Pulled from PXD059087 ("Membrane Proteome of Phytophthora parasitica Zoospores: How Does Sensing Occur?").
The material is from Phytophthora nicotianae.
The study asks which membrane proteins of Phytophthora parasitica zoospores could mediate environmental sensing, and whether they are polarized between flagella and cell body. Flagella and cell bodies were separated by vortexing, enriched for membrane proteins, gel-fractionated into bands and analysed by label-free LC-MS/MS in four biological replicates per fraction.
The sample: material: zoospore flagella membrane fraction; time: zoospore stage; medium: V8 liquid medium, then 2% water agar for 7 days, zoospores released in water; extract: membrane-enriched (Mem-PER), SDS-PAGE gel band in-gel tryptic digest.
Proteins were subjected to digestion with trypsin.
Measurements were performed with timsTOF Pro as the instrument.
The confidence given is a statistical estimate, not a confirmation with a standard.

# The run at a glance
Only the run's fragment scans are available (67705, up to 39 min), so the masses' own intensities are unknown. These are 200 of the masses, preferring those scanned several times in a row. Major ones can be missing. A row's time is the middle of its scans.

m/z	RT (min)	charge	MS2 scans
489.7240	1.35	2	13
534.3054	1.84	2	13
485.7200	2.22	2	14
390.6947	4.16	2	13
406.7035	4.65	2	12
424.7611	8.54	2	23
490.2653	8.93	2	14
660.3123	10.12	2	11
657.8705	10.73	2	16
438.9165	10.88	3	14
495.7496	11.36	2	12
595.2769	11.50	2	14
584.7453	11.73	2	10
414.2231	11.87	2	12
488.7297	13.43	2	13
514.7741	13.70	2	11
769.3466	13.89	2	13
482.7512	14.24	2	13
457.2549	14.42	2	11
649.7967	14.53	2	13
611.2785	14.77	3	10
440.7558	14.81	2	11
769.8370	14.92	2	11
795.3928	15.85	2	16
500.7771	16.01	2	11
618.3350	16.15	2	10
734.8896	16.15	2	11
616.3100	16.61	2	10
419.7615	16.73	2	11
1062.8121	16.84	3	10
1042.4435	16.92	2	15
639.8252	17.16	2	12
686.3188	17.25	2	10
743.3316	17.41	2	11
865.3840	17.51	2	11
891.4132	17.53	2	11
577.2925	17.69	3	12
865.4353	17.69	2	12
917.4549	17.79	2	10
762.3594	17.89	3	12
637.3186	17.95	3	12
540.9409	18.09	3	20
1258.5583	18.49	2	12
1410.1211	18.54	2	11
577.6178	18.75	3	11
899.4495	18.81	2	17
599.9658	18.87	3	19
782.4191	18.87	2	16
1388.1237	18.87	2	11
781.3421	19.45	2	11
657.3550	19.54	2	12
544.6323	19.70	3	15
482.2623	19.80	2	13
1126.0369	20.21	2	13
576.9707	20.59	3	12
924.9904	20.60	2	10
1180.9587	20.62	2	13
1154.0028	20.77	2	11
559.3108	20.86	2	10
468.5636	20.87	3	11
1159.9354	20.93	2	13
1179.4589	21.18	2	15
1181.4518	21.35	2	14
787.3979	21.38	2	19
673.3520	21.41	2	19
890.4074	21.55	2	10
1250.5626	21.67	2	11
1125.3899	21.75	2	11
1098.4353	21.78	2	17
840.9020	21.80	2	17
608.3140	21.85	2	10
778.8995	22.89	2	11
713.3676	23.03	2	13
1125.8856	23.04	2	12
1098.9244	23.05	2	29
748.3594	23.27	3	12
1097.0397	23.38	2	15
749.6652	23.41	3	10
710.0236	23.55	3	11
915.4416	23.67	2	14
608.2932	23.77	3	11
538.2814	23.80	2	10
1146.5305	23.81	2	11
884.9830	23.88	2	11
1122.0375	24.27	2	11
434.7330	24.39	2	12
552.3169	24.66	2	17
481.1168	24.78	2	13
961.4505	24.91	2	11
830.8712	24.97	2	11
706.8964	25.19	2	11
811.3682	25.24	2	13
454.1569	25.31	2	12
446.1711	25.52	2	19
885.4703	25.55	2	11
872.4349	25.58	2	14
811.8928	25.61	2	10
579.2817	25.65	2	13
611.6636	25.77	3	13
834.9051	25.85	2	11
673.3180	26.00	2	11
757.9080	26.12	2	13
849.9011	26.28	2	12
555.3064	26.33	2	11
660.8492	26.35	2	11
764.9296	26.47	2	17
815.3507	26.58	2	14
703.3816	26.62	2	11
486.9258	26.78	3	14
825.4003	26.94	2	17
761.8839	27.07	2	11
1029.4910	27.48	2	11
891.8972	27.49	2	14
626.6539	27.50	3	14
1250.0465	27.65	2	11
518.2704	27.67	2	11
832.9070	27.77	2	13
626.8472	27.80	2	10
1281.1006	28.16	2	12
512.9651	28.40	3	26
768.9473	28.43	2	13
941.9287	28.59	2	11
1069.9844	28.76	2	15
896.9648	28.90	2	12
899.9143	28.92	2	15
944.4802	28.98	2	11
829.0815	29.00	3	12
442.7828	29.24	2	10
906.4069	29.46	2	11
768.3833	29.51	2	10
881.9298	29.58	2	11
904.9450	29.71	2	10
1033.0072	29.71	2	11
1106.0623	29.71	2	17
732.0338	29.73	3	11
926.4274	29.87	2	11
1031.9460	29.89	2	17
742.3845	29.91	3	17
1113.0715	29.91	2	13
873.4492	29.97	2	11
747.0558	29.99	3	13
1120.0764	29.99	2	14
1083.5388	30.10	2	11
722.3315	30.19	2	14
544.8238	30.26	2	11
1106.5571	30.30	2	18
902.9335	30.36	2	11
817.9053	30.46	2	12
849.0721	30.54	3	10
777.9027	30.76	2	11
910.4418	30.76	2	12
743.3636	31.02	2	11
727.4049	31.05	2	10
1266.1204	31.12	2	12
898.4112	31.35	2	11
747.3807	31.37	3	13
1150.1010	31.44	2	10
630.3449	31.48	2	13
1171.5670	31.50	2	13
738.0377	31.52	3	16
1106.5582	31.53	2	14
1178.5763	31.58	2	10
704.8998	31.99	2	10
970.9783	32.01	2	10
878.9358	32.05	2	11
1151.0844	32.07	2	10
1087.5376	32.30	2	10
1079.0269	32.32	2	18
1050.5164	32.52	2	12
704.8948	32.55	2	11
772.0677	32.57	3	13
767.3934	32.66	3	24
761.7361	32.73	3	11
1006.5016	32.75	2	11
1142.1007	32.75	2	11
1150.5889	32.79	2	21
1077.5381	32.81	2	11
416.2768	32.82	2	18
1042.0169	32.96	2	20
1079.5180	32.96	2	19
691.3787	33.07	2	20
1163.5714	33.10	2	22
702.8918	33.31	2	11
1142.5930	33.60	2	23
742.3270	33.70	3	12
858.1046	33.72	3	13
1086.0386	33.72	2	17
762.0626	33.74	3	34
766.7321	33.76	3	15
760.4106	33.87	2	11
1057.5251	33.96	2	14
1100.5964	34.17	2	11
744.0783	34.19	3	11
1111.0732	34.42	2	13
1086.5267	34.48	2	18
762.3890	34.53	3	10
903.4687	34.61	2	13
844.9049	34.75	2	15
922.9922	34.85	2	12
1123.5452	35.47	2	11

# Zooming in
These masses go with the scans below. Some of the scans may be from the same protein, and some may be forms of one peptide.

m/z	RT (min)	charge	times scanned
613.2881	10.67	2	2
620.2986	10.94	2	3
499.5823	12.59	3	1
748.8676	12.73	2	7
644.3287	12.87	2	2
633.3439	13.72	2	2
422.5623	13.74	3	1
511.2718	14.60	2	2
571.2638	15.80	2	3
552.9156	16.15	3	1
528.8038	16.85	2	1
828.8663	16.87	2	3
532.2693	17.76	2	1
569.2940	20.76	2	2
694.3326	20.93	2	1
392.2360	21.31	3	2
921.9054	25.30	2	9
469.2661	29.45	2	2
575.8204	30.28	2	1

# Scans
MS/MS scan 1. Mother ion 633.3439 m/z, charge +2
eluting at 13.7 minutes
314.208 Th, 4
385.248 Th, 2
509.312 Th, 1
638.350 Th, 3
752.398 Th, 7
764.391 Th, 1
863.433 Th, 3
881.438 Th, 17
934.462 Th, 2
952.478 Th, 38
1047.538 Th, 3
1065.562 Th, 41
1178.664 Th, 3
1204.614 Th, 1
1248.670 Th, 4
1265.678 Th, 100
Putative peptide: SLLAENESFKK (0.99)
Protein: Endoplasmic reticulum transmembrane protein (AM587_10005002, A0A0W8DXR7)
Fragment assignments:
314.208 Th, 4 [b(3)]
385.248 Th, 2 [b(4)]
509.312 Th, 1 [y(4)]
638.350 Th, 3 [y(5)]
752.398 Th, 7 [y(6)]
764.391 Th, 1 [none]
863.433 Th, 3 [y(7)-18]
881.438 Th, 17 [y(7)]
934.462 Th, 2 [y(8)-18]
952.478 Th, 38 [y(8)]
1047.538 Th, 3 [y(9)-18]
1065.562 Th, 41 [y(9)]
1178.664 Th, 3 [y(10)]
1204.614 Th, 1 [none]
1248.670 Th, 4 [none]
1265.678 Th, 100 [precursor]

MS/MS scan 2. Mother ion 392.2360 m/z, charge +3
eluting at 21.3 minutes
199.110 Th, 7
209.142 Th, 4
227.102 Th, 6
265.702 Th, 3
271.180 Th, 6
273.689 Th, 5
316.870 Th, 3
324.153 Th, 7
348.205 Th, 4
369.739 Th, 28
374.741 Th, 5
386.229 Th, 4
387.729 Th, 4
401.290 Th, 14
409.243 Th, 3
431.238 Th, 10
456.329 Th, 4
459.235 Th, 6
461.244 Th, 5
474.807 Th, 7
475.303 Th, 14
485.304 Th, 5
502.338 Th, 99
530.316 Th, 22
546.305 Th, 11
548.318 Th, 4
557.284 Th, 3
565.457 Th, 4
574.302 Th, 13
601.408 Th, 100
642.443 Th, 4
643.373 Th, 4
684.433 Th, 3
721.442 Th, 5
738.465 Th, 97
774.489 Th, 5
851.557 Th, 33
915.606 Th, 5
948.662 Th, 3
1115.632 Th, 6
Putative peptide: PEPLHVTIIR (0.99)
Protein: Sugar transporter SWEET1 (L914_07366, W2NHP5)
Fragment assignments:
199.110 Th, 7 [a(2)]
209.142 Th, 4 [none]
227.102 Th, 6 [b(2)]
265.702 Th, 3 [none]
271.180 Th, 6 [y(2)-17]
273.689 Th, 5 [none]
316.870 Th, 3 [none]
324.153 Th, 7 [b(3)]
348.205 Th, 4 [internal-PLH]
369.739 Th, 28 [y(6)(2+)]
374.741 Th, 5 [none]
386.229 Th, 4 [precursor-18(3+)]
387.729 Th, 4 [none]
401.290 Th, 14 [y(3)]
409.243 Th, 3 [none]
431.238 Th, 10 [none]
456.329 Th, 4 [none]
459.235 Th, 6 [none]
461.244 Th, 5 [none]
474.807 Th, 7 [y(8)(2+)]
475.303 Th, 14 [none]
485.304 Th, 5 [y(4)-17]
502.338 Th, 99 [y(4)]
530.316 Th, 22 [y(9)-18(2+)]
546.305 Th, 11 [a(5)]
548.318 Th, 4 [none]
557.284 Th, 3 [none]
565.457 Th, 4 [none]
574.302 Th, 13 [b(5)]
601.408 Th, 100 [y(5)]
642.443 Th, 4 [none]
643.373 Th, 4 [none]
684.433 Th, 3 [none]
721.442 Th, 5 [y(6)-17]
738.465 Th, 97 [y(6)]
774.489 Th, 5 [none]
851.557 Th, 33 [y(7)]
915.606 Th, 5 [none]
948.662 Th, 3 [none]
1115.632 Th, 6 [none]

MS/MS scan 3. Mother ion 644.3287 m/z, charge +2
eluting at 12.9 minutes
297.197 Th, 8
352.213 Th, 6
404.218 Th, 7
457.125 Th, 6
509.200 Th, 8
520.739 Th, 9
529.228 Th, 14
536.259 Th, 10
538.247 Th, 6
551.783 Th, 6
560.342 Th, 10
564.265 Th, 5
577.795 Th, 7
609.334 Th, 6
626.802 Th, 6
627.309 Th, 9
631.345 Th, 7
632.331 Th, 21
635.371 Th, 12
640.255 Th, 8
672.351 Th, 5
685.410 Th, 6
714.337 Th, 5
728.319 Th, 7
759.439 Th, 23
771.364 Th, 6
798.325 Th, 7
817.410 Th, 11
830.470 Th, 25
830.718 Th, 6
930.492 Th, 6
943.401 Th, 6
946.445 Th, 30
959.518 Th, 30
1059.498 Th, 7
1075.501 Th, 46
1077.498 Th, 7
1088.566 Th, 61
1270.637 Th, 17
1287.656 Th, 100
Putative peptide: LVQ[Deamidated]ENADLEQK (0.95)
Protein: Endoplasmic reticulum transmembrane protein (AM587_10005002, A0A0W8DXR7)
Fragment assignments:
297.197 Th, 8 [none]
352.213 Th, 6 [none]
404.218 Th, 7 [y(3)]
457.125 Th, 6 [none]
509.200 Th, 8 [none]
520.739 Th, 9 [none]
529.228 Th, 14 [none]
536.259 Th, 10 [none]
538.247 Th, 6 [y(9)(2+)]
551.783 Th, 6 [none]
560.342 Th, 10 [none]
564.265 Th, 5 [none]
577.795 Th, 7 [none]
609.334 Th, 6 [none]
626.802 Th, 6 [none]
627.309 Th, 9 [none]
631.345 Th, 7 [none]
632.331 Th, 21 [y(5)]
635.371 Th, 12 [none]
640.255 Th, 8 [none]
672.351 Th, 5 [none]
685.410 Th, 6 [none]
714.337 Th, 5 [none]
728.319 Th, 7 [none]
759.439 Th, 23 [none]
771.364 Th, 6 [b(7)]
798.325 Th, 7 [none]
817.410 Th, 11 [y(7)]
830.470 Th, 25 [none]
830.718 Th, 6 [none]
930.492 Th, 6 [none]
943.401 Th, 6 [none]
946.445 Th, 30 [y(8)]
959.518 Th, 30 [none]
1059.498 Th, 7 [none]
1075.501 Th, 46 [y(9)]
1077.498 Th, 7 [none]
1088.566 Th, 61 [none]
1270.637 Th, 17 [none]
1287.656 Th, 100 [precursor]

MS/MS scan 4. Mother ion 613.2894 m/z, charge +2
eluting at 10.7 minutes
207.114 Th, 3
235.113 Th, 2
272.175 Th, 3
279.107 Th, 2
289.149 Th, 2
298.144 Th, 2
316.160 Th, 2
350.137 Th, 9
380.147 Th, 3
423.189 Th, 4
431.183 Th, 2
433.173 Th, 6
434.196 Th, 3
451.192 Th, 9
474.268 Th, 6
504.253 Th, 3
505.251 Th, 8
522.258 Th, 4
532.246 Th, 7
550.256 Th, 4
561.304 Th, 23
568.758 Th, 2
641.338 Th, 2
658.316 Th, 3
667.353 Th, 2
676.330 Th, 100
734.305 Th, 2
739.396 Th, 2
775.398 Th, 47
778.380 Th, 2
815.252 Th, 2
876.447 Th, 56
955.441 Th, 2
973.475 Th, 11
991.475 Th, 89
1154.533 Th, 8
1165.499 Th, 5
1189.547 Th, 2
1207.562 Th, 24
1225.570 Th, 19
Putative peptide: AYDTVDSTTPR (0.99)
Protein: a variant or close relative of Sugar transporter SWEET1 (L914_07366, W2NHP5)
Fragment assignments:
207.114 Th, 3 [a(2)]
235.113 Th, 2 [b(2)]
272.175 Th, 3 [y(2)]
279.107 Th, 2 [none]
289.149 Th, 2 [none]
298.144 Th, 2 [none]
316.160 Th, 2 [none]
350.137 Th, 9 [b(3)]
380.147 Th, 3 [internal-YDT]
423.189 Th, 4 [a(4)]
431.183 Th, 2 [internal-DTVD]
433.173 Th, 6 [b(4)-18]
434.196 Th, 3 [none]
451.192 Th, 9 [b(4)]
474.268 Th, 6 [y(4)]
504.253 Th, 3 [none]
505.251 Th, 8 [none]
522.258 Th, 4 [a(5)]
532.246 Th, 7 [b(5)-18]
550.256 Th, 4 [b(5)]
561.304 Th, 23 [y(5)]
568.758 Th, 2 [none]
641.338 Th, 2 [none]
658.316 Th, 3 [y(6)-18]
667.353 Th, 2 [none]
676.330 Th, 100 [y(6)]
734.305 Th, 2 [b(7)-18]
739.396 Th, 2 [none]
775.398 Th, 47 [y(7)]
778.380 Th, 2 [none]
815.252 Th, 2 [none]
876.447 Th, 56 [y(8)]
955.441 Th, 2 [none]
973.475 Th, 11 [y(9)-18]
991.475 Th, 89 [y(9)]
1154.533 Th, 8 [y(10)]
1165.499 Th, 5 [none]
1189.547 Th, 2 [none]
1207.562 Th, 24 [none]
1225.570 Th, 19 [precursor]

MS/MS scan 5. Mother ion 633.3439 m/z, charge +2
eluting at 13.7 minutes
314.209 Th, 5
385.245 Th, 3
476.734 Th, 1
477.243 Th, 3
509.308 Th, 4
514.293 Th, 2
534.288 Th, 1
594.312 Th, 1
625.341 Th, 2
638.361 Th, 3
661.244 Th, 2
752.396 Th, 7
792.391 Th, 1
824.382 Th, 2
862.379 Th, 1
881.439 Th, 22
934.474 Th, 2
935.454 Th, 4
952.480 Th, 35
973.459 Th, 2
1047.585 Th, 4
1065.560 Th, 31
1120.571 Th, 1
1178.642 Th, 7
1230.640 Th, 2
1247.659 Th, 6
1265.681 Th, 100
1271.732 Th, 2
The same precursor as scan 1 and at about the same time. Shared peaks include that scan's b(4), y(4), y(5), y(6), y(7), y(8), y(9) and y(10).
Putative peptide: SLLAENESFKK (0.99)
Protein: Endoplasmic reticulum transmembrane protein (AM587_10005002, A0A0W8DXR7)
Fragment assignments:
314.209 Th, 5 [b(3)]
385.245 Th, 3 [b(4)]
476.734 Th, 1 [y(8)(2+)]
477.243 Th, 3 [none]
509.308 Th, 4 [y(4)]
514.293 Th, 2 [b(5)]
534.288 Th, 1 [none]
594.312 Th, 1 [none]
625.341 Th, 2 [none]
638.361 Th, 3 [y(5)]
661.244 Th, 2 [none]
752.396 Th, 7 [y(6)]
792.391 Th, 1 [none]
824.382 Th, 2 [none]
862.379 Th, 1 [none]
881.439 Th, 22 [y(7)]
934.474 Th, 2 [y(8)-18]
935.454 Th, 4 [y(8)-17]
952.480 Th, 35 [y(8)]
973.459 Th, 2 [b(9)-18]
1047.585 Th, 4 [none]
1065.560 Th, 31 [y(9)]
1120.571 Th, 1 [none]
1178.642 Th, 7 [y(10)]
1230.640 Th, 2 [none]
1247.659 Th, 6 [none]
1265.681 Th, 100 [precursor]
1271.732 Th, 2 [none]

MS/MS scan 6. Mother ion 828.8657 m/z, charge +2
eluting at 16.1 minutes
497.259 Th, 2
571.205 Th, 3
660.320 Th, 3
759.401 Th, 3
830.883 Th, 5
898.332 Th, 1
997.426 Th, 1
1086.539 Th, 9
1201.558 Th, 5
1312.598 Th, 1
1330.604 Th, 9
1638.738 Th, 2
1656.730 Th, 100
Putative peptide: YYEDPTEVYGQHR (0.99)
Protein: NADH dehydrogenase [ubiquinone] 1 alpha subcomplex subunit 12 (AM587_10006796, W2LRD3)
Fragment assignments:
497.259 Th, 2 [y(4)]
571.205 Th, 3 [b(4)]
660.320 Th, 3 [y(5)]
759.401 Th, 3 [y(6)]
830.883 Th, 5 [none]
898.332 Th, 1 [b(7)]
997.426 Th, 1 [b(8)]
1086.539 Th, 9 [y(9)]
1201.558 Th, 5 [y(10)]
1312.598 Th, 1 [y(11)-18]
1330.604 Th, 9 [y(11)]
1638.738 Th, 2 [none]
1656.730 Th, 100 [precursor]

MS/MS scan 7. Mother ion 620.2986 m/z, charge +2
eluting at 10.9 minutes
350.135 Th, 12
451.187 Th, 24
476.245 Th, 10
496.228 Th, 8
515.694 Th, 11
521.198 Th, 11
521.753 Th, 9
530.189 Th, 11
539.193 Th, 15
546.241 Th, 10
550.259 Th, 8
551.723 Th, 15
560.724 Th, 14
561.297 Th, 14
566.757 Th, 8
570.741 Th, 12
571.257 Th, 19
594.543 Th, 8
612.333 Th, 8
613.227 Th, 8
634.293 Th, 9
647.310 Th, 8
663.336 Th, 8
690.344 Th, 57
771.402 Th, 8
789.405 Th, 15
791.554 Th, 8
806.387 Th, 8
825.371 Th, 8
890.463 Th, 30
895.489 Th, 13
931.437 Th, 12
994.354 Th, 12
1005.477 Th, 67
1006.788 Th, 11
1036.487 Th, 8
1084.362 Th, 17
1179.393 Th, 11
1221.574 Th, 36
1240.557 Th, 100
Putative peptide: AYDTVESTTPR (0.99)
Protein: Sugar transporter SWEET1 (L914_07366, W2NHP5)
Fragment assignments:
350.135 Th, 12 [b(3)]
451.187 Th, 24 [b(4)]
476.245 Th, 10 [none]
496.228 Th, 8 [none]
515.694 Th, 11 [none]
521.198 Th, 11 [none]
521.753 Th, 9 [none]
530.189 Th, 11 [none]
539.193 Th, 15 [none]
546.241 Th, 10 [none]
550.259 Th, 8 [b(5)]
551.723 Th, 15 [none]
560.724 Th, 14 [none]
561.297 Th, 14 [y(5)]
566.757 Th, 8 [none]
570.741 Th, 12 [none]
571.257 Th, 19 [none]
594.543 Th, 8 [none]
612.333 Th, 8 [none]
613.227 Th, 8 [none]
634.293 Th, 9 [none]
647.310 Th, 8 [none]
663.336 Th, 8 [none]
690.344 Th, 57 [y(6)]
771.402 Th, 8 [y(7)-18]
789.405 Th, 15 [y(7)]
791.554 Th, 8 [none]
806.387 Th, 8 [none]
825.371 Th, 8 [none]
890.463 Th, 30 [y(8)]
895.489 Th, 13 [none]
931.437 Th, 12 [none]
994.354 Th, 12 [none]
1005.477 Th, 67 [y(9)]
1006.788 Th, 11 [none]
1036.487 Th, 8 [none]
1084.362 Th, 17 [none]
1179.393 Th, 11 [none]
1221.574 Th, 36 [none]
1240.557 Th, 100 [none]

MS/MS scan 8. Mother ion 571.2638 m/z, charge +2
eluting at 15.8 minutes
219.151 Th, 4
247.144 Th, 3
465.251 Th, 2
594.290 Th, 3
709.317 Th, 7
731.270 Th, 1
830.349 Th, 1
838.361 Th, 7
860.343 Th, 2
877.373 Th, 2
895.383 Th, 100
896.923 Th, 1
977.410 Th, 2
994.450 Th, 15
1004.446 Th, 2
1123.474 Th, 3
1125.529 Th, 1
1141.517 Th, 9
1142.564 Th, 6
Putative peptide: FVGEDENGFK (0.99)
Protein: NADH dehydrogenase [ubiquinone] 1 alpha subcomplex subunit 12 (AM587_10006796, W2LRD3)
Fragment assignments:
219.151 Th, 4 [a(2)]
247.144 Th, 3 [b(2)]
465.251 Th, 2 [y(4)]
594.290 Th, 3 [y(5)]
709.317 Th, 7 [y(6)]
731.270 Th, 1 [none]
830.349 Th, 1 [none]
838.361 Th, 7 [y(7)]
860.343 Th, 2 [none]
877.373 Th, 2 [y(8)-18]
895.383 Th, 100 [y(8)]
896.923 Th, 1 [none]
977.410 Th, 2 [b(9)-18]
994.450 Th, 15 [y(9)]
1004.446 Th, 2 [none]
1123.474 Th, 3 [none]
1125.529 Th, 1 [none]
1141.517 Th, 9 [precursor]
1142.564 Th, 6 [none]

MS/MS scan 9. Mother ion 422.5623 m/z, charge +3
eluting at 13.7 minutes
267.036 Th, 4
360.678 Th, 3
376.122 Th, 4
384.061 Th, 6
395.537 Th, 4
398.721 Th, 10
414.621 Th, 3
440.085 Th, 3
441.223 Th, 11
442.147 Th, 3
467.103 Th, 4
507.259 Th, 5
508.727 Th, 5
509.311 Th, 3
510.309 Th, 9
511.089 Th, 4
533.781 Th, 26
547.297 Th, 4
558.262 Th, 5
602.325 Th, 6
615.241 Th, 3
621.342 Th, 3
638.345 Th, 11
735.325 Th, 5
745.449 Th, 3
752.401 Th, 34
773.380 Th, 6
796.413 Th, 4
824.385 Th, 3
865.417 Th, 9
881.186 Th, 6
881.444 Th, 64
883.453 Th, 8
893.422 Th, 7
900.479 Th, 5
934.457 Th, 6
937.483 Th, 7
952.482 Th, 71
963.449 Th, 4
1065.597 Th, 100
The same neutral mass as scan 1, in a different charge state and at about the same time. Shared peaks include scan 1's y(4), y(6), y(7) and y(8).
Putative peptide: SLLAENESFKK (0.98)
Protein: Endoplasmic reticulum transmembrane protein (AM587_10005002, A0A0W8DXR7)
Fragment assignments:
267.036 Th, 4 [none]
360.678 Th, 3 [none]
376.122 Th, 4 [none]
384.061 Th, 6 [none]
395.537 Th, 4 [none]
398.721 Th, 10 [none]
414.621 Th, 3 [none]
440.085 Th, 3 [none]
441.223 Th, 11 [y(7)(2+)]
442.147 Th, 3 [none]
467.103 Th, 4 [none]
507.259 Th, 5 [none]
508.727 Th, 5 [none]
509.311 Th, 3 [y(4)]
510.309 Th, 9 [none]
511.089 Th, 4 [none]
533.781 Th, 26 [none]
547.297 Th, 4 [none]
558.262 Th, 5 [none]
602.325 Th, 6 [none]
615.241 Th, 3 [none]
621.342 Th, 3 [none]
638.345 Th, 11 [none]
735.325 Th, 5 [none]
745.449 Th, 3 [none]
752.401 Th, 34 [y(6)]
773.380 Th, 6 [none]
796.413 Th, 4 [none]
824.385 Th, 3 [none]
865.417 Th, 9 [none]
881.186 Th, 6 [none]
881.444 Th, 64 [y(7)]
883.453 Th, 8 [none]
893.422 Th, 7 [none]
900.479 Th, 5 [none]
934.457 Th, 6 [y(8)-18]
937.483 Th, 7 [none]
952.482 Th, 71 [y(8)]
963.449 Th, 4 [none]
1065.597 Th, 100 [none]

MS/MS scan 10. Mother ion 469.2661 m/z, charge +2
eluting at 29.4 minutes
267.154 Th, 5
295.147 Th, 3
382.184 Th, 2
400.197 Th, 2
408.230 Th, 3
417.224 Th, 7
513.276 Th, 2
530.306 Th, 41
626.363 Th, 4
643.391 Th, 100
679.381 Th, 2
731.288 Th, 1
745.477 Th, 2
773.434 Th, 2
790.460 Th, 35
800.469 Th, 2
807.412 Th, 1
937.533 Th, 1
Putative peptide: FFLLQNR (0.98)
Protein: AP complex subunit sigma (AM587_10003821, W2KM23)
Fragment assignments:
267.154 Th, 5 [none]
295.147 Th, 3 [b(2)]
382.184 Th, 2 [none]
400.197 Th, 2 [y(3)-17]
408.230 Th, 3 [b(3)]
417.224 Th, 7 [y(3)]
513.276 Th, 2 [y(4)-17]
530.306 Th, 41 [y(4)]
626.363 Th, 4 [y(5)-17]
643.391 Th, 100 [y(5)]
679.381 Th, 2 [none]
731.288 Th, 1 [none]
745.477 Th, 2 [none]
773.434 Th, 2 [y(6)-17]
790.460 Th, 35 [y(6)]
800.469 Th, 2 [none]
807.412 Th, 1 [none]
937.533 Th, 1 [precursor]

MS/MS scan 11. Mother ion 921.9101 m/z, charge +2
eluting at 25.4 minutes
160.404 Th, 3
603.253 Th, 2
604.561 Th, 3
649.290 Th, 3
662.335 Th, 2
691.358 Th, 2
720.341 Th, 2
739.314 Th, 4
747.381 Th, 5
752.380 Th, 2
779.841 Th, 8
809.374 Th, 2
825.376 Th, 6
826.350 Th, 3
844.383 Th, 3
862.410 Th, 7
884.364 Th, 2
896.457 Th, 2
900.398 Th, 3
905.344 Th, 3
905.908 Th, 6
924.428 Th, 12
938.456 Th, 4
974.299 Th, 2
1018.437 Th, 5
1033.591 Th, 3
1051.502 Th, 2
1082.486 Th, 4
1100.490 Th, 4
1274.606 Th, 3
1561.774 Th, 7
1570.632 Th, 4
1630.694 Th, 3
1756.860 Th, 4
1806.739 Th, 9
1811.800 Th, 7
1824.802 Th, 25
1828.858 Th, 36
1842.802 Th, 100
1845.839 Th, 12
Putative peptide: unknown

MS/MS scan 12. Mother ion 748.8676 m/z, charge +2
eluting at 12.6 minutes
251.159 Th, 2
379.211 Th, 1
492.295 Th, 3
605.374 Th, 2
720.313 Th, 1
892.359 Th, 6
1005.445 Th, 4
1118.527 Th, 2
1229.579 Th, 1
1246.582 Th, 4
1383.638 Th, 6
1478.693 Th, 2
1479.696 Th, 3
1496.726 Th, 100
Putative peptide: LHQLLGDEEGEEK (0.99)
Protein: Endoplasmic reticulum transmembrane protein (AM587_10005002, A0A0W8DXR7)
Fragment assignments:
251.159 Th, 2 [none]
379.211 Th, 1 [b(3)]
492.295 Th, 3 [b(4)]
605.374 Th, 2 [b(5)]
720.313 Th, 1 [y(6)]
892.359 Th, 6 [y(8)]
1005.445 Th, 4 [y(9)]
1118.527 Th, 2 [y(10)]
1229.579 Th, 1 [y(11)-17]
1246.582 Th, 4 [y(11)]
1383.638 Th, 6 [y(12)]
1478.693 Th, 2 [none]
1479.696 Th, 3 [none]
1496.726 Th, 100 [precursor]

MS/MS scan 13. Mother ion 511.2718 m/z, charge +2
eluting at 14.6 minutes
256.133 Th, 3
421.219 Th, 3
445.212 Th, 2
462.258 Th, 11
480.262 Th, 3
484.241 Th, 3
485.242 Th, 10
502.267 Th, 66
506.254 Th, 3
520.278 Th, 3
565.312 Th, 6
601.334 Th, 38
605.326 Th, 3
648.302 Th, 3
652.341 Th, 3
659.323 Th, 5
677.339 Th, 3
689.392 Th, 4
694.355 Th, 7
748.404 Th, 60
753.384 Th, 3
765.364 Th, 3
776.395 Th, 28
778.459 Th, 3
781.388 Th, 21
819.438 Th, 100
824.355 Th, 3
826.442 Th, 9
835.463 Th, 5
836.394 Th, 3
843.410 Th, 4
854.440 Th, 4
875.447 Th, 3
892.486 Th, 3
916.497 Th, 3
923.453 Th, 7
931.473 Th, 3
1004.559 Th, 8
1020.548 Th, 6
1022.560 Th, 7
Putative peptide: TTAFVPTER (0.85)
Protein: Aquaporin-10 (AM587_10000014, A0A0W8DYY8)
Fragment assignments:
256.133 Th, 3 [b(3)-18]
421.219 Th, 3 [b(4)]
445.212 Th, 2 [none]
462.258 Th, 11 [none]
480.262 Th, 3 [none]
484.241 Th, 3 [none]
485.242 Th, 10 [y(4)-17]
502.267 Th, 66 [y(4)]
506.254 Th, 3 [none]
520.278 Th, 3 [b(5)]
565.312 Th, 6 [none]
601.334 Th, 38 [y(5)]
605.326 Th, 3 [none]
648.302 Th, 3 [none]
652.341 Th, 3 [none]
659.323 Th, 5 [none]
677.339 Th, 3 [none]
689.392 Th, 4 [none]
694.355 Th, 7 [none]
748.404 Th, 60 [y(6)]
753.384 Th, 3 [none]
765.364 Th, 3 [none]
776.395 Th, 28 [none]
778.459 Th, 3 [none]
781.388 Th, 21 [none]
819.438 Th, 100 [y(7)]
824.355 Th, 3 [none]
826.442 Th, 9 [none]
835.463 Th, 5 [none]
836.394 Th, 3 [none]
843.410 Th, 4 [none]
854.440 Th, 4 [none]
875.447 Th, 3 [none]
892.486 Th, 3 [none]
916.497 Th, 3 [none]
923.453 Th, 7 [none]
931.473 Th, 3 [none]
1004.559 Th, 8 [none]
1020.548 Th, 6 [none]
1022.560 Th, 7 [none]

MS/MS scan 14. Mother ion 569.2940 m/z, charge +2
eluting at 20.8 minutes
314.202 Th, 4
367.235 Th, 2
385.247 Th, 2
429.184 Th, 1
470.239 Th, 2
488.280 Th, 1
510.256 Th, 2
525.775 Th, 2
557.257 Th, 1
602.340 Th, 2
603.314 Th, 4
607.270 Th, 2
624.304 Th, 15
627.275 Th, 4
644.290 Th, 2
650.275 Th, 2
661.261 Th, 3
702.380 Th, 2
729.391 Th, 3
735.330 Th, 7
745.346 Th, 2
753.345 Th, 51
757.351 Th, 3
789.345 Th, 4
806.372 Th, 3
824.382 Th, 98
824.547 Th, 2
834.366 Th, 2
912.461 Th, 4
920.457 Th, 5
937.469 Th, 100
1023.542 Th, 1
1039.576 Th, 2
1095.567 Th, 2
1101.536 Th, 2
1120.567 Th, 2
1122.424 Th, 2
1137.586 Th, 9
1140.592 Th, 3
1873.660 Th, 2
Relative to scan 9, the neutral mass is about 128.09 Da lighter. Moved by the same mass: that scan's y(6) to 624.304 (y(5) here), y(7) to 753.345 (y(6) here), y(8) to 824.382 (y(7) here).
Putative peptide: SLLAENESFK (0.99)
Protein: Endoplasmic reticulum transmembrane protein (AM587_10005002, A0A0W8DXR7)
Fragment assignments:
314.202 Th, 4 [b(3)]
367.235 Th, 2 [b(4)-18]
385.247 Th, 2 [b(4)]
429.184 Th, 1 [none]
470.239 Th, 2 [none]
488.280 Th, 1 [none]
510.256 Th, 2 [y(4)]
525.775 Th, 2 [y(9)(2+)]
557.257 Th, 1 [none]
602.340 Th, 2 [none]
603.314 Th, 4 [none]
607.270 Th, 2 [y(5)-17]
624.304 Th, 15 [y(5)]
627.275 Th, 4 [none]
644.290 Th, 2 [none]
650.275 Th, 2 [none]
661.261 Th, 3 [none]
702.380 Th, 2 [none]
729.391 Th, 3 [none]
735.330 Th, 7 [y(6)-18]
745.346 Th, 2 [none]
753.345 Th, 51 [y(6)]
757.351 Th, 3 [none]
789.345 Th, 4 [none]
806.372 Th, 3 [y(7)-18]
824.382 Th, 98 [y(7)]
824.547 Th, 2 [none]
834.366 Th, 2 [none]
912.461 Th, 4 [none]
920.457 Th, 5 [none]
937.469 Th, 100 [y(8)]
1023.542 Th, 1 [none]
1039.576 Th, 2 [none]
1095.567 Th, 2 [none]
1101.536 Th, 2 [none]
1120.567 Th, 2 [none]
1122.424 Th, 2 [none]
1137.586 Th, 9 [precursor]
1140.592 Th, 3 [none]
1873.660 Th, 2 [none]

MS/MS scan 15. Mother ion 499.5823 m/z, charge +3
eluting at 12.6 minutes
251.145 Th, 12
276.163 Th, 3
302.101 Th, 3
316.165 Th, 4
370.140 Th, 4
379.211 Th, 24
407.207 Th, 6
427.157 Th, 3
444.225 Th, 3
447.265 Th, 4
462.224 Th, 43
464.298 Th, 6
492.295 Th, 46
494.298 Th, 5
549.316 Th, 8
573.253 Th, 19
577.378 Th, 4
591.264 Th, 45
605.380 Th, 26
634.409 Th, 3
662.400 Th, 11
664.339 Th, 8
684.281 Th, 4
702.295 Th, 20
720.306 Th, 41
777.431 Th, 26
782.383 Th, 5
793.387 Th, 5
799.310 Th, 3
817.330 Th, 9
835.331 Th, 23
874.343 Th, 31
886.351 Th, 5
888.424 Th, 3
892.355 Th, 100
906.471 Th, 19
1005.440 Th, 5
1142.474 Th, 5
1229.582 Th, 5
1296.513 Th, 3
Same neutral mass as scan 12, in a different charge state and at about the same time. Shared peaks include scan 12's b(3), b(4), b(5), y(6), y(8) and y(9).
Putative peptide: LHQLLGDEEGEEK (0.99)
Protein: Endoplasmic reticulum transmembrane protein (AM587_10005002, A0A0W8DXR7)
Fragment assignments:
251.145 Th, 12 [none]
276.163 Th, 3 [none]
302.101 Th, 3 [internal-GDE]
316.165 Th, 4 [none]
370.140 Th, 4 [none]
379.211 Th, 24 [b(3)]
407.207 Th, 6 [none]
427.157 Th, 3 [none]
444.225 Th, 3 [none]
447.265 Th, 4 [none]
462.224 Th, 43 [y(4)]
464.298 Th, 6 [a(4)]
492.295 Th, 46 [b(4)]
494.298 Th, 5 [none]
549.316 Th, 8 [none]
573.253 Th, 19 [y(5)-18]
577.378 Th, 4 [none]
591.264 Th, 45 [y(5)]
605.380 Th, 26 [b(5)]
634.409 Th, 3 [a(6)]
662.400 Th, 11 [b(6)]
664.339 Th, 8 [none]
684.281 Th, 4 [none]
702.295 Th, 20 [y(6)-18]
720.306 Th, 41 [y(6)]
777.431 Th, 26 [b(7)]
782.383 Th, 5 [none]
793.387 Th, 5 [none]
799.310 Th, 3 [none]
817.330 Th, 9 [y(7)-18]
835.331 Th, 23 [y(7)]
874.343 Th, 31 [y(8)-18]
886.351 Th, 5 [none]
888.424 Th, 3 [none]
892.355 Th, 100 [y(8)]
906.471 Th, 19 [b(8)]
1005.440 Th, 5 [y(9)]
1142.474 Th, 5 [none]
1229.582 Th, 5 [none]
1296.513 Th, 3 [none]

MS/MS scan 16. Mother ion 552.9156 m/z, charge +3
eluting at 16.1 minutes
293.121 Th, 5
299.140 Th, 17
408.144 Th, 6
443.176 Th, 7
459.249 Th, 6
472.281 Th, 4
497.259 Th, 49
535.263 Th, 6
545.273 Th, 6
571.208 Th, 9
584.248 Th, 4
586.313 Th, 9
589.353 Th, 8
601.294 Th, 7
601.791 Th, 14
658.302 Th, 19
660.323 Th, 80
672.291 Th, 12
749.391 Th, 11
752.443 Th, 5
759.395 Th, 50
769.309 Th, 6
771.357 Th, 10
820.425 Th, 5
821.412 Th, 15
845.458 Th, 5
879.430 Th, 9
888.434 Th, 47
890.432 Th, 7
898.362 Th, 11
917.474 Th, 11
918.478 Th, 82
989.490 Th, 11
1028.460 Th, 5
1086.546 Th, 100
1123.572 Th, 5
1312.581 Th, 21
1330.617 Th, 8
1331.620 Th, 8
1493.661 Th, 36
Same neutral mass as scan 6, in a different charge state and at about the same time. The peaks in common include scan 6's b(4), y(4), y(5), y(6), y(9) and y(11).
Putative peptide: YYEDPTEVYGQHR (0.99)
Protein: NADH dehydrogenase [ubiquinone] 1 alpha subcomplex subunit 12 (AM587_10006796, W2LRD3)
Fragment assignments:
293.121 Th, 5 [none]
299.140 Th, 17 [a(2)]
408.144 Th, 6 [internal-YED]
443.176 Th, 7 [none]
459.249 Th, 6 [none]
472.281 Th, 4 [none]
497.259 Th, 49 [y(4)]
535.263 Th, 6 [y(9)-17(2+)]
545.273 Th, 6 [none]
571.208 Th, 9 [b(4)]
584.248 Th, 4 [none]
586.313 Th, 9 [none]
589.353 Th, 8 [none]
601.294 Th, 7 [y(10)(2+)]
601.791 Th, 14 [none]
658.302 Th, 19 [none]
660.323 Th, 80 [y(5)]
672.291 Th, 12 [none]
749.391 Th, 11 [none]
752.443 Th, 5 [none]
759.395 Th, 50 [y(6)]
769.309 Th, 6 [b(6)]
771.357 Th, 10 [none]
820.425 Th, 5 [none]
821.412 Th, 15 [none]
845.458 Th, 5 [none]
879.430 Th, 9 [none]
888.434 Th, 47 [y(7)]
890.432 Th, 7 [none]
898.362 Th, 11 [b(7)]
917.474 Th, 11 [none]
918.478 Th, 82 [none]
989.490 Th, 11 [y(8)]
1028.460 Th, 5 [none]
1086.546 Th, 100 [y(9)]
1123.572 Th, 5 [none]
1312.581 Th, 21 [y(11)-18]
1330.617 Th, 8 [y(11)]
1331.620 Th, 8 [y(11) M+1]
1493.661 Th, 36 [y(12)]

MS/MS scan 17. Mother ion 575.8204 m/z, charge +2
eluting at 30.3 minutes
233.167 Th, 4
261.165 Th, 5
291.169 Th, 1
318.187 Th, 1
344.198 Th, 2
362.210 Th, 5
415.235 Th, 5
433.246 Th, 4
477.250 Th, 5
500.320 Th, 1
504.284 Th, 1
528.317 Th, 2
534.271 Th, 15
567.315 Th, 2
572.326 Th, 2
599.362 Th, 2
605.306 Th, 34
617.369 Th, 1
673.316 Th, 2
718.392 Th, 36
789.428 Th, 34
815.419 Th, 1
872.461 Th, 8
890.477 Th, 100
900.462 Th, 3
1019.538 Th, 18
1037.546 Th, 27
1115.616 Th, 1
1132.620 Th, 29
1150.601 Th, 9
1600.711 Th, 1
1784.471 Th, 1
Putative peptide: IFTAIAGWGSK (0.99)
Protein: Aquaporin-10 (AM587_10000014, A0A0W8DYY8)
Fragment assignments:
233.167 Th, 4 [a(2)]
261.165 Th, 5 [b(2)]
291.169 Th, 1 [y(3)]
318.187 Th, 1 [none]
344.198 Th, 2 [b(3)-18]
362.210 Th, 5 [b(3)]
415.235 Th, 5 [b(4)-18]
433.246 Th, 4 [b(4)]
477.250 Th, 5 [y(4)]
500.320 Th, 1 [none]
504.284 Th, 1 [none]
528.317 Th, 2 [b(5)-18]
534.271 Th, 15 [y(5)]
567.315 Th, 2 [none]
572.326 Th, 2 [none]
599.362 Th, 2 [b(6)-18]
605.306 Th, 34 [y(6)]
617.369 Th, 1 [b(6)]
673.316 Th, 2 [none]
718.392 Th, 36 [y(7)]
789.428 Th, 34 [y(8)]
815.419 Th, 1 [none]
872.461 Th, 8 [y(9)-18]
890.477 Th, 100 [y(9)]
900.462 Th, 3 [none]
1019.538 Th, 18 [y(10)-18]
1037.546 Th, 27 [y(10)]
1115.616 Th, 1 [none]
1132.620 Th, 29 [none]
1150.601 Th, 9 [none]
1600.711 Th, 1 [none]
1784.471 Th, 1 [none]

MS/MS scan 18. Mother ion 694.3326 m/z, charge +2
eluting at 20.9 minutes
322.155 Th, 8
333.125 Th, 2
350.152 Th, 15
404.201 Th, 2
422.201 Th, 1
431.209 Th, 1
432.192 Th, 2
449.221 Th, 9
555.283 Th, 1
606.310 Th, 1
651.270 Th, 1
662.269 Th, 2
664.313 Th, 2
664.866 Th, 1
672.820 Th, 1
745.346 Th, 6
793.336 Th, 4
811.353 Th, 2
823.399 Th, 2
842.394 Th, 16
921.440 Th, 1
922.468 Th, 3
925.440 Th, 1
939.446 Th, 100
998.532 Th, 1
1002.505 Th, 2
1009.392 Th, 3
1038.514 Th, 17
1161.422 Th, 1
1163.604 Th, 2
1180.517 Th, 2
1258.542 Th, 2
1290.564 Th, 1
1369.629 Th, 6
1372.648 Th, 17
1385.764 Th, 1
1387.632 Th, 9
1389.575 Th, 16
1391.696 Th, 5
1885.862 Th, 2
Putative peptide: WYVPPPEDQEK (0.90)
Protein: AP complex subunit sigma (AM587_10003821, W2KM23)
Fragment assignments:
322.155 Th, 8 [a(2)]
333.125 Th, 2 [none]
350.152 Th, 15 [b(2)]
404.201 Th, 2 [none]
422.201 Th, 1 [none]
431.209 Th, 1 [b(3)-18]
432.192 Th, 2 [none]
449.221 Th, 9 [b(3)]
555.283 Th, 1 [none]
606.310 Th, 1 [none]
651.270 Th, 1 [none]
662.269 Th, 2 [none]
664.313 Th, 2 [none]
664.866 Th, 1 [none]
672.820 Th, 1 [none]
745.346 Th, 6 [y(6)]
793.336 Th, 4 [none]
811.353 Th, 2 [none]
823.399 Th, 2 [none]
842.394 Th, 16 [y(7)]
921.440 Th, 1 [y(8)-18]
922.468 Th, 3 [none]
925.440 Th, 1 [none]
939.446 Th, 100 [y(8)]
998.532 Th, 1 [none]
1002.505 Th, 2 [none]
1009.392 Th, 3 [none]
1038.514 Th, 17 [y(9)]
1161.422 Th, 1 [none]
1163.604 Th, 2 [none]
1180.517 Th, 2 [none]
1258.542 Th, 2 [none]
1290.564 Th, 1 [none]
1369.629 Th, 6 [none]
1372.648 Th, 17 [none]
1385.764 Th, 1 [none]
1387.632 Th, 9 [none]
1389.575 Th, 16 [none]
1391.696 Th, 5 [none]
1885.862 Th, 2 [none]

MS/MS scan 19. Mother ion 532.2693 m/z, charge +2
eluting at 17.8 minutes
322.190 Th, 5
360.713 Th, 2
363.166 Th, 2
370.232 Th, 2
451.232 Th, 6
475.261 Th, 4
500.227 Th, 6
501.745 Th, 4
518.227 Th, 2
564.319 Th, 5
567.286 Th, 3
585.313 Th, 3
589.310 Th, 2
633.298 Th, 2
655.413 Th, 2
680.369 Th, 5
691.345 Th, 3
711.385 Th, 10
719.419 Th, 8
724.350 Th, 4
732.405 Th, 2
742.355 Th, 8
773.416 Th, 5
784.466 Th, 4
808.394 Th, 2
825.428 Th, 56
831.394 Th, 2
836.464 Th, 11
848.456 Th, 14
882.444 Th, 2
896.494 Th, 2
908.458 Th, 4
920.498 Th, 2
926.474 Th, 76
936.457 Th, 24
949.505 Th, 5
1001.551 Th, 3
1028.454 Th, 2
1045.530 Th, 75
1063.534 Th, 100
Putative peptide: HTNFIEFR (0.99)
Protein: AP complex subunit sigma (AM587_10003821, W2KM23)
Fragment assignments:
322.190 Th, 5 [y(2)]
360.713 Th, 2 [none]
363.166 Th, 2 [b(6)-17(2+)]
370.232 Th, 2 [none]
451.232 Th, 6 [y(3)]
475.261 Th, 4 [none]
500.227 Th, 6 [b(4)]
501.745 Th, 4 [none]
518.227 Th, 2 [none]
564.319 Th, 5 [y(4)]
567.286 Th, 3 [none]
585.313 Th, 3 [none]
589.310 Th, 2 [none]
633.298 Th, 2 [none]
655.413 Th, 2 [none]
680.369 Th, 5 [none]
691.345 Th, 3 [none]
711.385 Th, 10 [y(5)]
719.419 Th, 8 [none]
724.350 Th, 4 [b(6)-18]
732.405 Th, 2 [none]
742.355 Th, 8 [b(6)]
773.416 Th, 5 [none]
784.466 Th, 4 [none]
808.394 Th, 2 [none]
825.428 Th, 56 [y(6)]
831.394 Th, 2 [none]
836.464 Th, 11 [none]
848.456 Th, 14 [none]
882.444 Th, 2 [none]
896.494 Th, 2 [none]
908.458 Th, 4 [y(7)-18]
920.498 Th, 2 [none]
926.474 Th, 76 [y(7)]
936.457 Th, 24 [none]
949.505 Th, 5 [none]
1001.551 Th, 3 [none]
1028.454 Th, 2 [none]
1045.530 Th, 75 [none]
1063.534 Th, 100 [precursor]

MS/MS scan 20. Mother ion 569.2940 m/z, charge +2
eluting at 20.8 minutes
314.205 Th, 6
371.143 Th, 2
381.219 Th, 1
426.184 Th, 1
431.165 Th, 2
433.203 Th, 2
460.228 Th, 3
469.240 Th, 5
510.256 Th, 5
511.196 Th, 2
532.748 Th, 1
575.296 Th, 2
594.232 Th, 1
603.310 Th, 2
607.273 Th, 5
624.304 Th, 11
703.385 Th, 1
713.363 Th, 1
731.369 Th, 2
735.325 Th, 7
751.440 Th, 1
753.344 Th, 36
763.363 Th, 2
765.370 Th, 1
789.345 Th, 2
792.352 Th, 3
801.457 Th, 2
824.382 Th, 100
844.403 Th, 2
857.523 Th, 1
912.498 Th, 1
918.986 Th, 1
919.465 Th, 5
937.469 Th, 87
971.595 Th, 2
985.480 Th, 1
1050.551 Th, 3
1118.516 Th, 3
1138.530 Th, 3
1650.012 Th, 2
The same precursor as scan 14 and at about the same time. Recurring here: that scan's b(3), y(4), y(5), y(6), y(7) and y(8).
Putative peptide: SLLAENESFK (0.99)
Protein: Endoplasmic reticulum transmembrane protein (AM587_10005002, A0A0W8DXR7)
Fragment assignments:
314.205 Th, 6 [b(3)]
371.143 Th, 2 [none]
381.219 Th, 1 [y(3)]
426.184 Th, 1 [none]
431.165 Th, 2 [none]
433.203 Th, 2 [none]
460.228 Th, 3 [y(8)-18(2+)]
469.240 Th, 5 [y(8)(2+)]
510.256 Th, 5 [y(4)]
511.196 Th, 2 [none]
532.748 Th, 1 [none]
575.296 Th, 2 [none]
594.232 Th, 1 [none]
603.310 Th, 2 [none]
607.273 Th, 5 [y(5)-17]
624.304 Th, 11 [y(5)]
703.385 Th, 1 [none]
713.363 Th, 1 [none]
731.369 Th, 2 [none]
735.325 Th, 7 [y(6)-18]
751.440 Th, 1 [none]
753.344 Th, 36 [y(6)]
763.363 Th, 2 [none]
765.370 Th, 1 [none]
789.345 Th, 2 [none]
792.352 Th, 3 [none]
801.457 Th, 2 [none]
824.382 Th, 100 [y(7)]
844.403 Th, 2 [b(8)]
857.523 Th, 1 [none]
912.498 Th, 1 [none]
918.986 Th, 1 [none]
919.465 Th, 5 [y(8)-18]
937.469 Th, 87 [y(8)]
971.595 Th, 2 [none]
985.480 Th, 1 [none]
1050.551 Th, 3 [y(9)]
1118.516 Th, 3 [none]
1138.530 Th, 3 [none]
1650.012 Th, 2 [none]

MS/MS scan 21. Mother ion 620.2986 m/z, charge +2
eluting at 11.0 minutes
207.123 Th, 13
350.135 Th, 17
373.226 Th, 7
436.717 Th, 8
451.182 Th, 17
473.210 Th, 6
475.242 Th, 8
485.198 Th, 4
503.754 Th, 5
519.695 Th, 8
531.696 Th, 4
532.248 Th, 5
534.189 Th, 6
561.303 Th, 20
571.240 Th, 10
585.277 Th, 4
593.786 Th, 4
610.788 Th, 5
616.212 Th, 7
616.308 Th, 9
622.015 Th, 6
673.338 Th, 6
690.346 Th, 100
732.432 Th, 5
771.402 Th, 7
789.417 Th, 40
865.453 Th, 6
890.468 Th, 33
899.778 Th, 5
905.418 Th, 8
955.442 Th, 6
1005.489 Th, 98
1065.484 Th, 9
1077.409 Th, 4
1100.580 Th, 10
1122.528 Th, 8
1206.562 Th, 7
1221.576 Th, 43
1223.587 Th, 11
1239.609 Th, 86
The same precursor as scan 7 and at about the same time. The peaks in common include scan 7's b(3), b(4), y(5), y(6), y(7), y(8) and y(9).
Putative peptide: AYDTVESTTPR (0.99)
Protein: Sugar transporter SWEET1 (L914_07366, W2NHP5)
Fragment assignments:
207.123 Th, 13 [none]
350.135 Th, 17 [b(3)]
373.226 Th, 7 [y(3)]
436.717 Th, 8 [none]
451.182 Th, 17 [b(4)]
473.210 Th, 6 [none]
475.242 Th, 8 [none]
485.198 Th, 4 [none]
503.754 Th, 5 [none]
519.695 Th, 8 [none]
531.696 Th, 4 [none]
532.248 Th, 5 [b(5)-18]
534.189 Th, 6 [none]
561.303 Th, 20 [y(5)]
571.240 Th, 10 [none]
585.277 Th, 4 [none]
593.786 Th, 4 [none]
610.788 Th, 5 [none]
616.212 Th, 7 [none]
616.308 Th, 9 [none]
622.015 Th, 6 [none]
673.338 Th, 6 [none]
690.346 Th, 100 [y(6)]
732.432 Th, 5 [none]
771.402 Th, 7 [y(7)-18]
789.417 Th, 40 [y(7)]
865.453 Th, 6 [none]
890.468 Th, 33 [y(8)]
899.778 Th, 5 [none]
905.418 Th, 8 [none]
955.442 Th, 6 [none]
1005.489 Th, 98 [y(9)]
1065.484 Th, 9 [b(10)]
1077.409 Th, 4 [none]
1100.580 Th, 10 [none]
1122.528 Th, 8 [none]
1206.562 Th, 7 [none]
1221.576 Th, 43 [none]
1223.587 Th, 11 [none]
1239.609 Th, 86 [none]

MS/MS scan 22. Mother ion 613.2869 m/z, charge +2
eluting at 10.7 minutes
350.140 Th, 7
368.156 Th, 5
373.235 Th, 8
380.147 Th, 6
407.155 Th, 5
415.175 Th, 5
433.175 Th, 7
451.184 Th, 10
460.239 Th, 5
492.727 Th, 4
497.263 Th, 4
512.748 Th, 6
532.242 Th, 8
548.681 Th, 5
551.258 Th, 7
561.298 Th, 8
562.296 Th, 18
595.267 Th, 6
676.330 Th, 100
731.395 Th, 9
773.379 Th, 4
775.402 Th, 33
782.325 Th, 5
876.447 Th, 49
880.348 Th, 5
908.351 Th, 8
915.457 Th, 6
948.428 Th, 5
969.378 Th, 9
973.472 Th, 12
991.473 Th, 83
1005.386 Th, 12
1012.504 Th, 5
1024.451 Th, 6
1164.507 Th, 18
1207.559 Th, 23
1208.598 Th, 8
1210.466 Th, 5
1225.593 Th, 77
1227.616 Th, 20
Same precursor as scan 4 and at about the same time. The peaks in common include scan 4's b(3), b(4), y(5), y(6), y(7), y(8) and y(9).
Putative peptide: AYDTVDSTTPR (0.99)
Protein: a variant or close relative of Sugar transporter SWEET1 (L914_07366, W2NHP5)
Fragment assignments:
350.140 Th, 7 [b(3)]
368.156 Th, 5 [none]
373.235 Th, 8 [none]
380.147 Th, 6 [internal-YDT]
407.155 Th, 5 [none]
415.175 Th, 5 [none]
433.175 Th, 7 [b(4)-18]
451.184 Th, 10 [b(4)]
460.239 Th, 5 [none]
492.727 Th, 4 [none]
497.263 Th, 4 [none]
512.748 Th, 6 [none]
532.242 Th, 8 [b(5)-18]
548.681 Th, 5 [none]
551.258 Th, 7 [none]
561.298 Th, 8 [y(5)]
562.296 Th, 18 [none]
595.267 Th, 6 [none]
676.330 Th, 100 [y(6)]
731.395 Th, 9 [none]
773.379 Th, 4 [none]
775.402 Th, 33 [y(7)]
782.325 Th, 5 [none]
876.447 Th, 49 [y(8)]
880.348 Th, 5 [none]
908.351 Th, 8 [none]
915.457 Th, 6 [none]
948.428 Th, 5 [none]
969.378 Th, 9 [none]
973.472 Th, 12 [y(9)-18]
991.473 Th, 83 [y(9)]
1005.386 Th, 12 [none]
1012.504 Th, 5 [none]
1024.451 Th, 6 [none]
1164.507 Th, 18 [none]
1207.559 Th, 23 [none]
1208.598 Th, 8 [none]
1210.466 Th, 5 [none]
1225.593 Th, 77 [none]
1227.616 Th, 20 [none]

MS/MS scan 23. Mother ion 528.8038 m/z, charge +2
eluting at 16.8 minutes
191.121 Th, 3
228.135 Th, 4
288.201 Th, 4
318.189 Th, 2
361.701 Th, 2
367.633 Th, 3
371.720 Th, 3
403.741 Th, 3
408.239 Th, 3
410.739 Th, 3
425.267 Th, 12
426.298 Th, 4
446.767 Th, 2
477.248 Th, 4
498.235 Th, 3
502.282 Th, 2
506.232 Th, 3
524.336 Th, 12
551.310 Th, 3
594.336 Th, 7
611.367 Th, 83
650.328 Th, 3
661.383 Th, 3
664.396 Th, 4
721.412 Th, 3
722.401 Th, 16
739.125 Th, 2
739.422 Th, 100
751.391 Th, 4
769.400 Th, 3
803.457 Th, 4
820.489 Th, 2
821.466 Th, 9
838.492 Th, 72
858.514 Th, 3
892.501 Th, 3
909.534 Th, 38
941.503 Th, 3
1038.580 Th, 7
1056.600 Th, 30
Putative peptide: FAVQSVHLR (0.99)
Protein: Aquaporin-10 (AM587_10000014, A0A0W8DYY8)
Fragment assignments:
191.121 Th, 3 [a(2)]
228.135 Th, 4 [internal-VQ]
288.201 Th, 4 [y(2)]
318.189 Th, 2 [b(3)]
361.701 Th, 2 [y(6)-17(2+)]
367.633 Th, 3 [none]
371.720 Th, 3 [none]
403.741 Th, 3 [none]
408.239 Th, 3 [y(3)-17]
410.739 Th, 3 [y(7)-18(2+)]
425.267 Th, 12 [y(3)]
426.298 Th, 4 [none]
446.767 Th, 2 [none]
477.248 Th, 4 [none]
498.235 Th, 3 [none]
502.282 Th, 2 [none]
506.232 Th, 3 [none]
524.336 Th, 12 [y(4)]
551.310 Th, 3 [none]
594.336 Th, 7 [y(5)-17]
611.367 Th, 83 [y(5)]
650.328 Th, 3 [none]
661.383 Th, 3 [none]
664.396 Th, 4 [none]
721.412 Th, 3 [y(6)-18]
722.401 Th, 16 [y(6)-17]
739.125 Th, 2 [none]
739.422 Th, 100 [y(6)]
751.391 Th, 4 [b(7)-18]
769.400 Th, 3 [b(7)]
803.457 Th, 4 [none]
820.489 Th, 2 [y(7)-18]
821.466 Th, 9 [y(7)-17]
838.492 Th, 72 [y(7)]
858.514 Th, 3 [none]
892.501 Th, 3 [y(8)-17]
909.534 Th, 38 [y(8)]
941.503 Th, 3 [none]
1038.580 Th, 7 [none]
1056.600 Th, 30 [precursor]

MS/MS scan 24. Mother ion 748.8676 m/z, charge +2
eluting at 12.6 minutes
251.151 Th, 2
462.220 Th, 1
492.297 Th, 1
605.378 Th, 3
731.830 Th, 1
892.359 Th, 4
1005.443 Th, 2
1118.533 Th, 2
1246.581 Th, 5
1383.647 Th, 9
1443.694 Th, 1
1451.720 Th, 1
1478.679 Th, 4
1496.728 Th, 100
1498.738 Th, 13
The same precursor as scan 12 and at about the same time. The peaks in common include that scan's b(4), b(5), y(8), y(9), y(10), y(11) and y(12).
Putative peptide: LHQLLGDEEGEEK (0.99)
Protein: Endoplasmic reticulum transmembrane protein (AM587_10005002, A0A0W8DXR7)
Fragment assignments:
251.151 Th, 2 [b(2)]
462.220 Th, 1 [y(4)]
492.297 Th, 1 [b(4)]
605.378 Th, 3 [b(5)]
731.830 Th, 1 [none]
892.359 Th, 4 [y(8)]
1005.443 Th, 2 [y(9)]
1118.533 Th, 2 [y(10)]
1246.581 Th, 5 [y(11)]
1383.647 Th, 9 [y(12)]
1443.694 Th, 1 [none]
1451.720 Th, 1 [none]
1478.679 Th, 4 [none]
1496.728 Th, 100 [precursor]
1498.738 Th, 13 [none]

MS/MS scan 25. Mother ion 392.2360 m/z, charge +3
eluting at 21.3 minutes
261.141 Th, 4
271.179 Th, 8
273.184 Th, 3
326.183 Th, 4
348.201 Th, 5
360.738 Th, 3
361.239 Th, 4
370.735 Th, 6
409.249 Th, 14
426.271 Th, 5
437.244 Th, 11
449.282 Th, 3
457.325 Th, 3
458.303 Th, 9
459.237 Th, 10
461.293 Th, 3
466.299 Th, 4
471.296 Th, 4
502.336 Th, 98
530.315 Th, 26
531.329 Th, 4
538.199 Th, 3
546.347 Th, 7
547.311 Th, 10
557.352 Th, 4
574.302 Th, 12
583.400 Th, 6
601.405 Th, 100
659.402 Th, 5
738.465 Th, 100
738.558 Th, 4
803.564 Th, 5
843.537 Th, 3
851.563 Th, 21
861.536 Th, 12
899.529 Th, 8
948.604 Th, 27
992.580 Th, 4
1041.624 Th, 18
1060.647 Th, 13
The same precursor as scan 2 and at about the same time. The peaks in common include scan 2's b(5), y(4), y(5) and y(6).
Putative peptide: PEPLHVTIIR (0.99)
Protein: Sugar transporter SWEET1 (L914_07366, W2NHP5)
Fragment assignments:
261.141 Th, 4 [none]
271.179 Th, 8 [y(2)-17]
273.184 Th, 3 [none]
326.183 Th, 4 [none]
348.201 Th, 5 [none]
360.738 Th, 3 [none]
361.239 Th, 4 [none]
370.735 Th, 6 [none]
409.249 Th, 14 [a(4)]
426.271 Th, 5 [none]
437.244 Th, 11 [b(4)]
449.282 Th, 3 [none]
457.325 Th, 3 [none]
458.303 Th, 9 [none]
459.237 Th, 10 [none]
461.293 Th, 3 [none]
466.299 Th, 4 [none]
471.296 Th, 4 [none]
502.336 Th, 98 [y(4)]
530.315 Th, 26 [y(9)-18(2+)]
531.329 Th, 4 [none]
538.199 Th, 3 [none]
546.347 Th, 7 [none]
547.311 Th, 10 [none]
557.352 Th, 4 [none]
574.302 Th, 12 [b(5)]
583.400 Th, 6 [y(5)-18]
601.405 Th, 100 [y(5)]
659.402 Th, 5 [none]
738.465 Th, 100 [y(6)]
738.558 Th, 4 [none]
803.564 Th, 5 [none]
843.537 Th, 3 [none]
851.563 Th, 21 [none]
861.536 Th, 12 [none]
899.529 Th, 8 [none]
948.604 Th, 27 [y(8)]
992.580 Th, 4 [none]
1041.624 Th, 18 [none]
1060.647 Th, 13 [none]

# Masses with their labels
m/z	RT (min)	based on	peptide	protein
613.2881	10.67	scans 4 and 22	AYDTVDSTTPR	a variant or close relative of Sugar transporter SWEET1 (W2NHP5)
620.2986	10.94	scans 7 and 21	AYDTVESTTPR	Sugar transporter SWEET1 (W2NHP5)
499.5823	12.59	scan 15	LHQLLGDEEGEEK	Endoplasmic reticulum transmembrane protein (A0A0W8DXR7)
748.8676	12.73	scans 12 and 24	LHQLLGDEEGEEK	Endoplasmic reticulum transmembrane protein (A0A0W8DXR7)
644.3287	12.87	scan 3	LVQ[Deamidated]ENADLEQK	Endoplasmic reticulum transmembrane protein (A0A0W8DXR7)
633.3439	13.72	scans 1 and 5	SLLAENESFKK	Endoplasmic reticulum transmembrane protein (A0A0W8DXR7)
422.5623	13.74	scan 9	SLLAENESFKK	Endoplasmic reticulum transmembrane protein (A0A0W8DXR7)
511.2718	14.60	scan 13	TTAFVPTER	Aquaporin-10 (A0A0W8DYY8)
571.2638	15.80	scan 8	FVGEDENGFK	NADH dehydrogenase [ubiquinone] 1 alpha subcomplex subunit 12 (W2LRD3)
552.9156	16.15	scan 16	YYEDPTEVYGQHR	NADH dehydrogenase [ubiquinone] 1 alpha subcomplex subunit 12 (W2LRD3)
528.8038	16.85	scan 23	FAVQSVHLR	Aquaporin-10 (A0A0W8DYY8)
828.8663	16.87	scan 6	YYEDPTEVYGQHR	NADH dehydrogenase [ubiquinone] 1 alpha subcomplex subunit 12 (W2LRD3)
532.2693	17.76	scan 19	HTNFIEFR	AP complex subunit sigma (W2KM23)
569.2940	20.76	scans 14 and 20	SLLAENESFK	Endoplasmic reticulum transmembrane protein (A0A0W8DXR7)
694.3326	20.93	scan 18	WYVPPPEDQEK	AP complex subunit sigma (W2KM23)
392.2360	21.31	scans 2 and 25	PEPLHVTIIR	Sugar transporter SWEET1 (W2NHP5)
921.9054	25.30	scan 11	unknown	-
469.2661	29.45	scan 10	FFLLQNR	AP complex subunit sigma (W2KM23)
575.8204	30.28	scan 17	IFTAIAGWGSK	Aquaporin-10 (A0A0W8DYY8)

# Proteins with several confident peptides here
- Scans 1, 3, 5, 9, 12, 14, 15, 20 and 24: 4 peptides of Endoplasmic reticulum transmembrane protein (AM587_10005002, A0A0W8DXR7). These scans cover residues 139-149, 154-166 and 176-186 of its 275 residues.
- Scans 2, 4, 7, 21, 22 and 25: 3 peptides of Sugar transporter SWEET1 (L914_07366, W2NHP5) or of its close relatives.
- Scans 6, 8 and 16: 2 peptides of NADH dehydrogenase [ubiquinone] 1 alpha subcomplex subunit 12 (AM587_10006796, W2LRD3). These scans cover residues 68-90 of its 226 residues.
- Scans 10, 18 and 19: 3 peptides of AP complex subunit sigma (AM587_10003821, W2KM23). These scans cover residues 17-23, 32-42 and 60-67 of its 156 residues.
- Scans 13, 17 and 23: 3 peptides of Aquaporin-10 (AM587_10000014, A0A0W8DYY8). These scans cover residues 27-35, 41-49 and 244-254 of its 305 residues.